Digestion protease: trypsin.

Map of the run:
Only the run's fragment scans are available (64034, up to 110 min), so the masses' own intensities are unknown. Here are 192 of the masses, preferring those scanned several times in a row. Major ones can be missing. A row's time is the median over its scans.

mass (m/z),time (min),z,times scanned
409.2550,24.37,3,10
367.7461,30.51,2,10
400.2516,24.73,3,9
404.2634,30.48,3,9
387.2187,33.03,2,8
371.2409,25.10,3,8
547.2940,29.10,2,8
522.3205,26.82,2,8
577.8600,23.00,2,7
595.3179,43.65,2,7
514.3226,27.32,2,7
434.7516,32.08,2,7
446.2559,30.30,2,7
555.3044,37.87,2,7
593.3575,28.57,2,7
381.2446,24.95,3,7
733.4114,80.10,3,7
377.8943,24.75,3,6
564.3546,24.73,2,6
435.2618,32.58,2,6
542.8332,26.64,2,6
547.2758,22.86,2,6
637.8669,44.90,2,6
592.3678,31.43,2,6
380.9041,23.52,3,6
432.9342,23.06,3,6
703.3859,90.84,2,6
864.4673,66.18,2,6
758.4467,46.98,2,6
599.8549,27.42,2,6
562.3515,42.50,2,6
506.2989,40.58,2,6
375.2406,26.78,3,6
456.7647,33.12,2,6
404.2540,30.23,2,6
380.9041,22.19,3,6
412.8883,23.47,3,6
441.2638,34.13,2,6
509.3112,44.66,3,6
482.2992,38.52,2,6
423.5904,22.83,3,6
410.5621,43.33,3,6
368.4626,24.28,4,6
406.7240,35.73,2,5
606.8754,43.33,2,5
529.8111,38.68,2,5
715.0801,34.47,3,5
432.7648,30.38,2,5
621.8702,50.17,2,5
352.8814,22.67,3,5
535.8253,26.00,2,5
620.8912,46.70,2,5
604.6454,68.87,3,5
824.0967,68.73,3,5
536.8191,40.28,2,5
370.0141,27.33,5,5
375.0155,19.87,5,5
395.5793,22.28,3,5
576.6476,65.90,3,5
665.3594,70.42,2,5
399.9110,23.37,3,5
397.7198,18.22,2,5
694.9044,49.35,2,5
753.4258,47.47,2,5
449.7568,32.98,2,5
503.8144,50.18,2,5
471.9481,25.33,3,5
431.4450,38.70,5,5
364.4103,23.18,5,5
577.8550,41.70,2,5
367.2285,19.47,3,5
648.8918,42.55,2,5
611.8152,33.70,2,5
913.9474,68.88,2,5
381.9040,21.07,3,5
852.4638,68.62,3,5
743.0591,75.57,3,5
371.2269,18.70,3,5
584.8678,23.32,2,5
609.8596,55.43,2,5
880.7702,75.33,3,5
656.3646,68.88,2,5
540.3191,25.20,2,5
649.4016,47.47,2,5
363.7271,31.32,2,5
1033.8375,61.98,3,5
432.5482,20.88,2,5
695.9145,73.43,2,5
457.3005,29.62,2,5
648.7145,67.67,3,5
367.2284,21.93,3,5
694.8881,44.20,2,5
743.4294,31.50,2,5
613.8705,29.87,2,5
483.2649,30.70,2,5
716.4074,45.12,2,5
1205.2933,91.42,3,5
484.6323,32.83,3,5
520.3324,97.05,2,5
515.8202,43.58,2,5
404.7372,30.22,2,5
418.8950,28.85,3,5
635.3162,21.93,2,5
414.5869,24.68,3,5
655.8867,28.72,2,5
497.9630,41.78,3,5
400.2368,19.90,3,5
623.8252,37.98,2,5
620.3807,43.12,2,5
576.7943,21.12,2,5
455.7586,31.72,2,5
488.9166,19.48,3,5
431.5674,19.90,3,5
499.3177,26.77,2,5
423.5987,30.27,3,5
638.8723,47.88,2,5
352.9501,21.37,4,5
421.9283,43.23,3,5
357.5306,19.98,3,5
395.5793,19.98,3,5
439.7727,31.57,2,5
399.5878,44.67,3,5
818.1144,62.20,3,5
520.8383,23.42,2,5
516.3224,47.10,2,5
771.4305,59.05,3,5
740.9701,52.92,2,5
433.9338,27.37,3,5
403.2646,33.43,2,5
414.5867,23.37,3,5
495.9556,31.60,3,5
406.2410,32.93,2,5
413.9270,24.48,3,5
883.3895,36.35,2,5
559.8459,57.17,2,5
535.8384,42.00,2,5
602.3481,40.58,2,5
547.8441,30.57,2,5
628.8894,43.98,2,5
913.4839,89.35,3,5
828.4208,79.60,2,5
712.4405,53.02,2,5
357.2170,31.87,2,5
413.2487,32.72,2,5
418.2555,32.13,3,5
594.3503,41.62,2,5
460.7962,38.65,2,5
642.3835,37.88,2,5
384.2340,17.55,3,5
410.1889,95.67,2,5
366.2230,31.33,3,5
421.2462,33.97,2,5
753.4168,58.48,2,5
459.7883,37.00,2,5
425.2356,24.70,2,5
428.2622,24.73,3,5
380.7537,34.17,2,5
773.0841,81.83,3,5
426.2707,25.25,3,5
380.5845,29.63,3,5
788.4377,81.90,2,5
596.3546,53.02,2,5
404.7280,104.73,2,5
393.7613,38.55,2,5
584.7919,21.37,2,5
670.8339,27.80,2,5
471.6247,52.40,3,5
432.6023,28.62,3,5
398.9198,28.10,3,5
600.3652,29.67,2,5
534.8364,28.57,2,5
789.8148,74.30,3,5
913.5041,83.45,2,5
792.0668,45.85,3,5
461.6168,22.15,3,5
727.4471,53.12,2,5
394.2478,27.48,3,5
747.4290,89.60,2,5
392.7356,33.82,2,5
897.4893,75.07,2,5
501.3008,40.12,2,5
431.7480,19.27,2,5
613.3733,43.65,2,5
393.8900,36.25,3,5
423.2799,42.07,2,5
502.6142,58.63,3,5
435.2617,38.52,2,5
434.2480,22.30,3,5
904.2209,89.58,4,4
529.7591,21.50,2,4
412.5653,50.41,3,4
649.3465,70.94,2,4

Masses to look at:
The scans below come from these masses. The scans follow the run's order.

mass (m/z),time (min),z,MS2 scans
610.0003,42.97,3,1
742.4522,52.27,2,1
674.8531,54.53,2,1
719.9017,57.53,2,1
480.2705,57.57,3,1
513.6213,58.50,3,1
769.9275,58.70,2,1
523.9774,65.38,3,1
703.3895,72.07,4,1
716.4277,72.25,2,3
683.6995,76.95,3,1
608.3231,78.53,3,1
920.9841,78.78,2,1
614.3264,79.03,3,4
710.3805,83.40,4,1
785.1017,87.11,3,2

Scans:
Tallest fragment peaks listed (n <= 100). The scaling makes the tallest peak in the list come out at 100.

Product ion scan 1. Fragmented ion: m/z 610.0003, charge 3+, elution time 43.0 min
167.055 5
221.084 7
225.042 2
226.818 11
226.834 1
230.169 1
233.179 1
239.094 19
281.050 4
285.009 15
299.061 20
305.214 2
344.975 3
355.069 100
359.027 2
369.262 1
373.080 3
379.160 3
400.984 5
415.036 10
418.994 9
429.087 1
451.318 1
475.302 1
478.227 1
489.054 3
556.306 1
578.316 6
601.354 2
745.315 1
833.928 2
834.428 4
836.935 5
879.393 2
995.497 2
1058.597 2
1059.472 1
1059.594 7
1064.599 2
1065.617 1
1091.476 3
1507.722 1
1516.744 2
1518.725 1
Sequence: [+304.2071]-K[+304.2071]PDNVMSASDR, 60%
Interpreted peaks:
m/z 305.214: intact tag
m/z 369.262: b1²⁺
m/z 475.302: b3²⁺
m/z 879.393: y8
m/z 1091.476: y10

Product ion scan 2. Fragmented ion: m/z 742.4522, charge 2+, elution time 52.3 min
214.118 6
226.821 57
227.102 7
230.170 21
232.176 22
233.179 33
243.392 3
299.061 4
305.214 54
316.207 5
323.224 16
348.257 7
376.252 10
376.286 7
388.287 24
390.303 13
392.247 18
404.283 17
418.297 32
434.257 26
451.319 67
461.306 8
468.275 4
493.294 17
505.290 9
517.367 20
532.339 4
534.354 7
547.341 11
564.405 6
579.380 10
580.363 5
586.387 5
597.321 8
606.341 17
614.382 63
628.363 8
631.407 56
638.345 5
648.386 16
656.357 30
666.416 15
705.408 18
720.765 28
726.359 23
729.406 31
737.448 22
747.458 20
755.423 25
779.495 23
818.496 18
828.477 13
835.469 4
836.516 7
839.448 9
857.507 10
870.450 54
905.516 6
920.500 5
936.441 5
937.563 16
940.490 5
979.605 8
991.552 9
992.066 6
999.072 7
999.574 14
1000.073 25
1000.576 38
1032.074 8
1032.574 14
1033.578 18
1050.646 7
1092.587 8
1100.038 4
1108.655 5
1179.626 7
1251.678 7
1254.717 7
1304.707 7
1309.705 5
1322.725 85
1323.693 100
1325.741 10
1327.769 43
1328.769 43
Sequence: [+304.2071]-EITVASGAK[+304.2071], 99%
Interpreted peaks:
m/z 305.214: intact tag
m/z 434.257: b1
m/z 451.319: y1
m/z 547.341: b2
m/z 579.380: y3
m/z 648.386: b3
m/z 666.416: y4
m/z 737.448: y5
m/z 747.458: b4
m/z 818.496: b5
m/z 836.516: y6
m/z 937.563: y7
m/z 1033.578: b8
m/z 1050.646: y8

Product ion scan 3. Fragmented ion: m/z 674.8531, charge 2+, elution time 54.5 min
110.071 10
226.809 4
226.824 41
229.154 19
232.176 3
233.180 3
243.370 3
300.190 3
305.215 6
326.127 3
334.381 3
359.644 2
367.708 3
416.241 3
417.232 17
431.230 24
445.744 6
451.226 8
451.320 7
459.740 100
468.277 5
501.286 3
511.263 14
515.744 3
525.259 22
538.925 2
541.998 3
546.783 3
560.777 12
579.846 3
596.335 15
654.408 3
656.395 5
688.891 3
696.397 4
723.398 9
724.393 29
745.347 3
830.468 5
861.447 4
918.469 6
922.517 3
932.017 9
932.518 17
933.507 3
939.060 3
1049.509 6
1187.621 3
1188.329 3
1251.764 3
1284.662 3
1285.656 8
Sequence: [+304.2071]-YQQHGMAPL, 99%
Interpreted peaks:
m/z 110.071: immonium H
m/z 229.154: y2
m/z 300.190: y3
m/z 305.215: intact tag
m/z 326.127: internal-HGM
m/z 431.230: y4
m/z 451.226: b5-NH3²⁺
m/z 459.740: b5²⁺
m/z 468.277: b1
m/z 525.259: b6²⁺
m/z 560.777: b7²⁺
m/z 596.335: b2
m/z 696.397: a3
m/z 724.393: b3
m/z 861.447: b4
m/z 918.469: b5
m/z 1049.509: b6

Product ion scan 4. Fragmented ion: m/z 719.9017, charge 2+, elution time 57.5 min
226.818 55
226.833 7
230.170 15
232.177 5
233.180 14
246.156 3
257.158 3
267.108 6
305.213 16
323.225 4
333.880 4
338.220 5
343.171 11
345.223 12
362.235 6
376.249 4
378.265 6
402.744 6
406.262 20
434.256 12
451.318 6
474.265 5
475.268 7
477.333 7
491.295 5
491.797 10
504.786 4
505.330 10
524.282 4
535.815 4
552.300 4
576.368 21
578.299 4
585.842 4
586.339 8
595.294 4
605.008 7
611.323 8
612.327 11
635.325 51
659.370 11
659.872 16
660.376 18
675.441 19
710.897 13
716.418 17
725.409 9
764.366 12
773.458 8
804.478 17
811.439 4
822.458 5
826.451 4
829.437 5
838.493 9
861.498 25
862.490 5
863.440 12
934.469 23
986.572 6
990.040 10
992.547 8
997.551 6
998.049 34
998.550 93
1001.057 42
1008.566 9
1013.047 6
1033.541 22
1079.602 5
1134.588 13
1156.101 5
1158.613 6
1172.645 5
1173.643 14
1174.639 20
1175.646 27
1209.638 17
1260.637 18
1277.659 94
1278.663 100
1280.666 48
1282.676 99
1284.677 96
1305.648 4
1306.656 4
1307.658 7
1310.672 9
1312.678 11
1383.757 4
Sequence: [+304.2071]-TVAVEGFANAR, 99%
Interpreted peaks:
m/z 246.156: y2
m/z 305.213: intact tag
m/z 343.171: y3-NH3
m/z 378.265: a1
m/z 406.262: b1
m/z 477.333: a2
m/z 505.330: b2
m/z 576.368: b3
m/z 578.299: y5
m/z 635.325: y6
m/z 675.441: b4
m/z 710.897: p-H2O²⁺
m/z 764.366: y7
m/z 804.478: b5
m/z 861.498: b6
m/z 863.440: y8
m/z 934.469: y9
m/z 1008.566: b7
m/z 1033.541: y10
m/z 1079.602: b8
m/z 1175.646: b9-H2O
Likely co-fragmented peptide: [+304.2071]-EK[+304.2071]DSTFIIHEAVR/3 at m/z 718.41, with y3 345.223, y4 474.265, y5 611.323, y10 1172.645

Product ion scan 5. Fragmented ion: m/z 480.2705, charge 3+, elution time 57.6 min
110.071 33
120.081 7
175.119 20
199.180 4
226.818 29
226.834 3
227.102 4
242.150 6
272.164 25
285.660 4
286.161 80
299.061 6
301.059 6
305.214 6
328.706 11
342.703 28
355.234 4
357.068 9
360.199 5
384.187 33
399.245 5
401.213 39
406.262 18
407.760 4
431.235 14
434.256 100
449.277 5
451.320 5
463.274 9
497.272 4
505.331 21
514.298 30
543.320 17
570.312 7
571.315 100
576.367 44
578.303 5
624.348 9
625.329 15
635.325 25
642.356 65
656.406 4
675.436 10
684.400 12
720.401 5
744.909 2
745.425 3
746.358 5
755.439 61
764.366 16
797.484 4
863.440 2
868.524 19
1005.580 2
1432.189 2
The same neutral mass as scan 4, in a different charge state and at about the same time. Shared peaks include that scan's b1, b2, b3, b4, y5, y6, y7 and y8.
Sequence: [+304.2071]-TVAVEGFANAR, 99%
Interpreted peaks:
m/z 120.081: immonium F
m/z 175.119: y1
m/z 305.214: intact tag
m/z 360.199: y3
m/z 406.262: b1
m/z 431.235: y4
m/z 505.331: b2
m/z 576.367: b3
m/z 578.303: y5
m/z 635.325: y6
m/z 675.436: b4
m/z 746.358: y7-H2O
m/z 764.366: y7
m/z 863.440: y8
Likely co-fragmented peptide: [+304.2071]-EHLLQLPER/3 at m/z 480.28, with y3 401.213, y4 514.298, b2 571.315, y5 642.356, b3 684.400, y6 755.439, b4 797.484, y7 868.524, y8 1005.580

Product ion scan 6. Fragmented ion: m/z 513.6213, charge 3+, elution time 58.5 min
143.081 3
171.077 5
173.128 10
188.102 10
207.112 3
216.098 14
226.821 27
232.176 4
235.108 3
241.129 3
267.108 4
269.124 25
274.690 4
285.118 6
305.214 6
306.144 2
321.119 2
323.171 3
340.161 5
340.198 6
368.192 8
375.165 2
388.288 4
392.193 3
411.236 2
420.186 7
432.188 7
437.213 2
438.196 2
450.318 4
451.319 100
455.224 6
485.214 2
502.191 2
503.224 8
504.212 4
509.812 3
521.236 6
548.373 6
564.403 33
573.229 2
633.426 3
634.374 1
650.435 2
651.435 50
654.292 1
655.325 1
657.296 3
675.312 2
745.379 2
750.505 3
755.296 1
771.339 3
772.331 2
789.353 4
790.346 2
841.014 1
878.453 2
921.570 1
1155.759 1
Sequence: NTSFAPGNVSIK[+304.2071], 99%
Interpreted peaks:
m/z 188.102: a2
m/z 207.112: internal-SF-CO
m/z 216.098: b2
m/z 235.108: internal-SF
m/z 269.124: internal-PGN
m/z 285.118: b3-H2O
m/z 305.214: intact tag
m/z 306.144: internal-SFA
m/z 340.161: internal-APGN
m/z 368.192: internal-PGNV
m/z 432.188: b4-H2O
m/z 451.319: y1
m/z 455.224: internal-PGNVS
m/z 503.224: b5-H2O
m/z 504.212: b5-NH3
m/z 509.812: y7²⁺
m/z 521.236: b5
m/z 564.403: y2
m/z 633.426: y3-H2O
m/z 651.435: y3
m/z 657.296: b7-H2O
m/z 675.312: b7
m/z 750.505: y4
m/z 771.339: b8-H2O
m/z 772.331: b8-NH3
m/z 789.353: b8
m/z 921.570: y6

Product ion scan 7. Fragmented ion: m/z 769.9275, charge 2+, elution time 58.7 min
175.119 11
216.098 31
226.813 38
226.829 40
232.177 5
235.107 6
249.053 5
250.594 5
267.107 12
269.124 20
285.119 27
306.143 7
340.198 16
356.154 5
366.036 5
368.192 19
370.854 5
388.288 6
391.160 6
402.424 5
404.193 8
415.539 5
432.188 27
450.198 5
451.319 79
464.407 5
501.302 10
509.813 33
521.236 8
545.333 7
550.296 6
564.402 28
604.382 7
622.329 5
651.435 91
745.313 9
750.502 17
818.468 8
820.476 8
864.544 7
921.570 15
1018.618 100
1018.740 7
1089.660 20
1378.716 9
The same neutral mass as scan 6, at another charge and at about the same time. The peaks in common include scan 6's b2, b5, y1, y2, y3, y4, y6 and y7²⁺.
Sequence: NTSFAPGNVSIK[+304.2071], 99%
Interpreted peaks:
m/z 216.098: b2
m/z 235.107: internal-SF
m/z 269.124: internal-PGN
m/z 285.119: b3-H2O
m/z 306.143: internal-SFA
m/z 368.192: internal-PGNV
m/z 432.188: b4-H2O
m/z 450.198: b4
m/z 451.319: y1
m/z 501.302: y7-NH3²⁺
m/z 509.813: y7²⁺
m/z 521.236: b5
m/z 545.333: y8²⁺
m/z 564.402: y2
m/z 651.435: y3
m/z 750.502: y4
m/z 864.544: y5
m/z 921.570: y6
m/z 1018.618: y7
m/z 1089.660: y8

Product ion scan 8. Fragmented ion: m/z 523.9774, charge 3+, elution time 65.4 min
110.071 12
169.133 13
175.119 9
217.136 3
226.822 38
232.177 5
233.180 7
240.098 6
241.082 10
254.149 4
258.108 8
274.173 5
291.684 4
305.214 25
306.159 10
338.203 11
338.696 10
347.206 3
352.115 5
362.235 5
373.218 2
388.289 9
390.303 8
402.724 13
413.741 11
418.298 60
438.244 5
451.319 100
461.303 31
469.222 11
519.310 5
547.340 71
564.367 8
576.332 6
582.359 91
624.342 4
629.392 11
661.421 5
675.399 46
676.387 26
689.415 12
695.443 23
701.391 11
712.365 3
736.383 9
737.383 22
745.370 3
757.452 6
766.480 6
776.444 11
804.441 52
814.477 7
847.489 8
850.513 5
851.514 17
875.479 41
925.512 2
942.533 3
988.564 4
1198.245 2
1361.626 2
Sequence: [+304.2071]-LEQQ[+0.9840]ALMK[+304.2071], 75%; else [+304.2071]-LEQ[+0.9840]QALMK[+304.2071], 25%
Interpreted peaks for the leading candidate:
m/z 240.098: internal-EQ-H2O
m/z 258.108: internal-EQ
m/z 291.684: y2²⁺
m/z 305.214: intact tag
m/z 390.303: a1
m/z 418.298: b1
m/z 451.319: y1
m/z 547.340: b2
m/z 582.359: y2
m/z 675.399: b3
m/z 695.443: y3
m/z 766.480: y4
m/z 776.444: a4
m/z 804.441: b4
m/z 847.489: a5
m/z 875.479: b5
m/z 988.564: b6

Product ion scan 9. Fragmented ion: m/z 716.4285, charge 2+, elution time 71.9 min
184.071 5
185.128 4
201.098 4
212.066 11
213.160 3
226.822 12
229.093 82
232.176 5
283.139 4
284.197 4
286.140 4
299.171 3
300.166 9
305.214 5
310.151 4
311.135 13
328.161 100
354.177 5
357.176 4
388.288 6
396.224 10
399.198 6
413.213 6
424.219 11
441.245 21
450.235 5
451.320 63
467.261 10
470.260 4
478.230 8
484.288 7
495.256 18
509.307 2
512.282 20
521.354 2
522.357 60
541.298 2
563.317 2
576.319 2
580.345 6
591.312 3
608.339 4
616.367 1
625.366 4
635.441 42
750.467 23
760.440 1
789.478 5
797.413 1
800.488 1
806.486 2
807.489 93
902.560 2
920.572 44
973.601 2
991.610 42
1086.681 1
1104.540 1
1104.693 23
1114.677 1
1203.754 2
Sequence: NNVLALGDLAK[+304.2071], 99%
Interpreted peaks:
m/z 185.128: internal-LA
m/z 201.098: a2
m/z 212.066: b2-NH3
m/z 213.160: internal-VL
m/z 229.093: b2
m/z 284.197: internal-VLA
m/z 286.140: internal-LGD
m/z 300.166: a3
m/z 305.214: intact tag
m/z 310.151: b3-H2O
m/z 311.135: b3-NH3
m/z 328.161: b3
m/z 357.176: internal-ALGD
m/z 424.219: b4-NH3
m/z 441.245: b4
m/z 451.320: y1
m/z 484.288: a5
m/z 495.256: b5-NH3
m/z 512.282: b5
m/z 522.357: y2
m/z 608.339: b6-NH3
m/z 625.366: b6
m/z 635.441: y3
m/z 750.467: y4
m/z 789.478: y5-H2O
m/z 797.413: b8
m/z 807.489: y5
m/z 902.560: y6-H2O
m/z 920.572: y6
m/z 973.601: y7-H2O
m/z 991.610: y7
m/z 1086.681: y8-H2O
m/z 1104.693: y8
m/z 1203.754: y9

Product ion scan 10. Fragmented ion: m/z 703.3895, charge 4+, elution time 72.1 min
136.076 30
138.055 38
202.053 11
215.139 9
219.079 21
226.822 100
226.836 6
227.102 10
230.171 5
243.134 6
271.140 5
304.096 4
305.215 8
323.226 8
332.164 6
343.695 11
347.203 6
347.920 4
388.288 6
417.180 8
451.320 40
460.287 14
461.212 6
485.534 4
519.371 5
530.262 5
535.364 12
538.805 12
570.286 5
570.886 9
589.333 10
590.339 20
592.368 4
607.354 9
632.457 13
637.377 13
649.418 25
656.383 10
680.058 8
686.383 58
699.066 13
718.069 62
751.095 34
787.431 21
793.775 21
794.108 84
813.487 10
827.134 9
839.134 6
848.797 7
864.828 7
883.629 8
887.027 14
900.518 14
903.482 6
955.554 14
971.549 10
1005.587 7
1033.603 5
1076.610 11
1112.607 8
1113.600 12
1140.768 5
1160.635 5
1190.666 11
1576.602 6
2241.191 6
Sequence: AM[+15.9949]IEAGAAAVHFEDQLASVK[+304.2071]K[+304.2071], 99%
Interpreted peaks:
m/z 219.079: b2
m/z 305.215: intact tag
m/z 332.164: b3
m/z 451.320: y1
m/z 461.212: b4
m/z 535.364: y4²⁺
m/z 570.886: y5²⁺
m/z 637.377: y11³⁺
m/z 813.487: y9²⁺
m/z 827.134: y18³⁺
m/z 864.828: y19³⁺
m/z 883.629: y2
m/z 887.027: y10²⁺
m/z 955.554: y11²⁺
m/z 1140.768: y5

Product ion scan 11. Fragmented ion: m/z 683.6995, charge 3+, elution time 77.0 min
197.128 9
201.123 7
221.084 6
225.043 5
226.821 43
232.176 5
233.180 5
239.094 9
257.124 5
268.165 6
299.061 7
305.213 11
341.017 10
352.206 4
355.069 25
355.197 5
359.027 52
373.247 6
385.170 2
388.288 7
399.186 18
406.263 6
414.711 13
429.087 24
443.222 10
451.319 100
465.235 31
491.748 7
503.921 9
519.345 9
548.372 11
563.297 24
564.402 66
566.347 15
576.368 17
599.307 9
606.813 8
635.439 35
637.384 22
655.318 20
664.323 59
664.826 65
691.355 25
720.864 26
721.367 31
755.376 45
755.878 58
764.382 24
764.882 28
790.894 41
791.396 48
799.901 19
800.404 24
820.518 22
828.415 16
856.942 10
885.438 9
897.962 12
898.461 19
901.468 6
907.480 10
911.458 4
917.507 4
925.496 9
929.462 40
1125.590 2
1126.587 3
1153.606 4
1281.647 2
Sequence: [+304.2071]-TLGFN[+0.9840]SLDQMADK[+304.2071], 98%
Interpreted peaks:
m/z 305.213: intact tag
m/z 406.263: b1
m/z 451.319: y1
m/z 519.345: b2
m/z 548.372: a3
m/z 566.347: y2
m/z 576.368: b3
m/z 637.384: y3
m/z 655.318: y9-NH3²⁺
m/z 907.480: b6-H2O
m/z 925.496: b6
m/z 1153.606: b8

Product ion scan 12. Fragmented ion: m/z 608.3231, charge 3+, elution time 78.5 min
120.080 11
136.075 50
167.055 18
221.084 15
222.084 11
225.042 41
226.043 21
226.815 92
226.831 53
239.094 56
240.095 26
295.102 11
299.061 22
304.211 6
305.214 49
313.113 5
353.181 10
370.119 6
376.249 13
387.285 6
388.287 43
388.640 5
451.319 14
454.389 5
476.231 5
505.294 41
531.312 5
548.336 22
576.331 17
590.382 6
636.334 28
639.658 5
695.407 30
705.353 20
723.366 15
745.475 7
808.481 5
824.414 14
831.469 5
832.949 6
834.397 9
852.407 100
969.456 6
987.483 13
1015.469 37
Sequence: [+304.2071]-AEMSEYLFD[-18.0106]K[+304.2071], 90%
Interpreted peaks:
m/z 120.080: immonium F
m/z 136.075: immonium Y
m/z 305.214: intact tag
m/z 376.249: b1
m/z 451.319: y1
m/z 505.294: b2
m/z 531.312: y2-NH3
m/z 548.336: y2
m/z 636.334: b3
m/z 695.407: y3
m/z 705.353: b4-H2O
m/z 723.366: b4
m/z 808.481: y4
m/z 824.414: a5
m/z 834.397: b5-H2O
m/z 852.407: b5
m/z 1015.469: b6

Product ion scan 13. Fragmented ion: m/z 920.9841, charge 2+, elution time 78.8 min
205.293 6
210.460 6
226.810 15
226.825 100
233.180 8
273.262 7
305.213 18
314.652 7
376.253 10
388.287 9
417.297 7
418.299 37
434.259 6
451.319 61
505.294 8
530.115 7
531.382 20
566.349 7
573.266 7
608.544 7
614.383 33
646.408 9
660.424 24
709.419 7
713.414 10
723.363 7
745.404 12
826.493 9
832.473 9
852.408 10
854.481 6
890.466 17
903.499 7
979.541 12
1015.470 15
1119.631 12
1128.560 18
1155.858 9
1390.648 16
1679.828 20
Relative to scan 12, this peptide measures about 18.01 Da heavier. Recurring here: that scan's b1, b2, b4, b5, b6 and y1. Moved by the same mass: that scan's y2 to 566.349, y3 to 713.414, y4 to 826.493.
Sequence: [+304.2071]-AEMSEYLFDK[+304.2071], 99%
Interpreted peaks:
m/z 305.213: intact tag
m/z 376.253: b1
m/z 451.319: y1
m/z 505.294: b2
m/z 566.349: y2
m/z 713.414: y3
m/z 723.363: b4
m/z 826.493: y4
m/z 852.408: b5
m/z 1015.470: b6
m/z 1128.560: b7
m/z 1390.648: b9

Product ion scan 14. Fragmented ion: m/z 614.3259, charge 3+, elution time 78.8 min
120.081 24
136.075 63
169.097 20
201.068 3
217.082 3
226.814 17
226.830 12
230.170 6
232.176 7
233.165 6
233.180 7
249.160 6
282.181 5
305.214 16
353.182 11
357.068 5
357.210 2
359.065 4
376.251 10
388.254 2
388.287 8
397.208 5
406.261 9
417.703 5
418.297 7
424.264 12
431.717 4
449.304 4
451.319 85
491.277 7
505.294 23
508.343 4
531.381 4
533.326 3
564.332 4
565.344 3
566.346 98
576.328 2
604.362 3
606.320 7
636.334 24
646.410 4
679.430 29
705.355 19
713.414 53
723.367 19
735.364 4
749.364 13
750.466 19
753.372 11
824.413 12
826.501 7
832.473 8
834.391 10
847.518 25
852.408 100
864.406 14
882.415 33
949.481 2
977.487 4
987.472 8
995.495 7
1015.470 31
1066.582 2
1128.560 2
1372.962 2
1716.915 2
The same neutral mass as scan 13, at another charge and at about the same time. The peaks in common include scan 13's b4, b5, b6, b7, y1, y2, y3 and y4.
Sequence: [+304.2071]-AEMSEYLFDK[+304.2071], 99%
Interpreted peaks:
m/z 120.081: immonium F
m/z 136.075: immonium Y
m/z 217.082: internal-SE
m/z 305.214: intact tag
m/z 357.210: y3²⁺
m/z 376.251: b1
m/z 451.319: y1
m/z 505.294: b2
m/z 566.346: y2
m/z 636.334: b3
m/z 705.355: b4-H2O
m/z 713.414: y3
m/z 723.367: b4
m/z 824.413: a5
m/z 826.501: y4
m/z 834.391: b5-H2O
m/z 852.408: b5
m/z 987.472: a6
m/z 1015.470: b6
m/z 1128.560: b7

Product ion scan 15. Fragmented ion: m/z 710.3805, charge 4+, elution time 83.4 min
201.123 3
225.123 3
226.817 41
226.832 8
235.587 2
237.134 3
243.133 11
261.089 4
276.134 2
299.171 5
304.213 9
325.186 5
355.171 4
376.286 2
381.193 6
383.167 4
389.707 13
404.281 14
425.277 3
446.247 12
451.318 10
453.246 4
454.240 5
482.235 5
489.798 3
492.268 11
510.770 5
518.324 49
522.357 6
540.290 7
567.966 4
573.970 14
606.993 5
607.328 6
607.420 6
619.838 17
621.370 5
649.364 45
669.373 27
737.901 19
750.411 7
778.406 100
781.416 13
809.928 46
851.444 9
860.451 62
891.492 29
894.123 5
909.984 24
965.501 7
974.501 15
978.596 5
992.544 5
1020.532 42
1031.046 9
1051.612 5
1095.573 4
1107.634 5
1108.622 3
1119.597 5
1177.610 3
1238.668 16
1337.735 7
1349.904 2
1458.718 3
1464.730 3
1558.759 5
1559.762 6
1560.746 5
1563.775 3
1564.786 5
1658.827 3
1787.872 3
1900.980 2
Sequence: [+304.2071]-VNMELEVTGSHVMEELEK[+304.2071]R, 99%
Interpreted peaks:
m/z 201.123: internal-VT
m/z 225.123: internal-EL-H2O
m/z 237.134: internal-HV
m/z 243.133: internal-EL
m/z 261.089: internal-ME
m/z 304.213: y2²⁺
m/z 376.286: a1
m/z 383.167: internal-TGSH
m/z 404.281: b1
m/z 425.277: y4²⁺
m/z 489.798: y5²⁺
m/z 492.268: y9³⁺
m/z 518.324: b2
m/z 540.290: y11³⁺
m/z 573.970: y12³⁺
m/z 606.993: y13³⁺
m/z 607.328: y13³⁺ M+1
m/z 607.420: y2
m/z 619.838: y7²⁺
m/z 621.370: a3
m/z 649.364: b3
m/z 669.373: y8²⁺
m/z 737.901: y9²⁺
m/z 750.411: a4
m/z 778.406: b4
m/z 781.416: y10²⁺
m/z 809.928: y11²⁺
m/z 851.444: y12-H2O²⁺
m/z 860.451: y12²⁺
m/z 891.492: b5
m/z 909.984: y13²⁺
m/z 965.501: y14-H2O²⁺
m/z 974.501: y14²⁺
m/z 992.544: a6
m/z 1020.532: b6
m/z 1031.046: y15²⁺
m/z 1095.573: y16²⁺
m/z 1107.634: y6
m/z 1119.597: b7
m/z 1238.668: y7
m/z 1337.735: y8

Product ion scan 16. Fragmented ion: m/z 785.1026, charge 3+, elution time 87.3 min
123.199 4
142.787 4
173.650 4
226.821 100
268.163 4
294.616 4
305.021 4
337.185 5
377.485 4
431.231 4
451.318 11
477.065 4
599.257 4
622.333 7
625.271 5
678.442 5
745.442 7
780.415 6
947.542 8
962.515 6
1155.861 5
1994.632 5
Sequence: no reliable match

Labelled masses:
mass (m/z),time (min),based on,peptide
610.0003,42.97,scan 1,[+304.2071]-K[+304.2071]PDNVMSASDR (uncertain)
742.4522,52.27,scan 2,[+304.2071]-EITVASGAK[+304.2071]
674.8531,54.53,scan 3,[+304.2071]-YQQHGMAPL
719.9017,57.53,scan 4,[+304.2071]-TVAVEGFANAR
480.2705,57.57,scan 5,[+304.2071]-TVAVEGFANAR
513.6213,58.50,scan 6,NTSFAPGNVSIK[+304.2071]
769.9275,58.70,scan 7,NTSFAPGNVSIK[+304.2071]
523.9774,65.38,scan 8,[+304.2071]-LEQQ[+0.9840]ALMK[+304.2071] (site uncertain)
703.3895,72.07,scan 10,AM[+15.9949]IEAGAAAVHFEDQLASVK[+304.2071]K[+304.2071]
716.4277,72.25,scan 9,NNVLALGDLAK[+304.2071]
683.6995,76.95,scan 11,[+304.2071]-TLGFN[+0.9840]SLDQMADK[+304.2071]
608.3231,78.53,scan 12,[+304.2071]-AEMSEYLFD[-18.0106]K[+304.2071]
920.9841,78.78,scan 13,[+304.2071]-AEMSEYLFDK[+304.2071]
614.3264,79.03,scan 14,[+304.2071]-AEMSEYLFDK[+304.2071]
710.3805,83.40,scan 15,[+304.2071]-VNMELEVTGSHVMEELEK[+304.2071]R
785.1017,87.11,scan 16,not assigned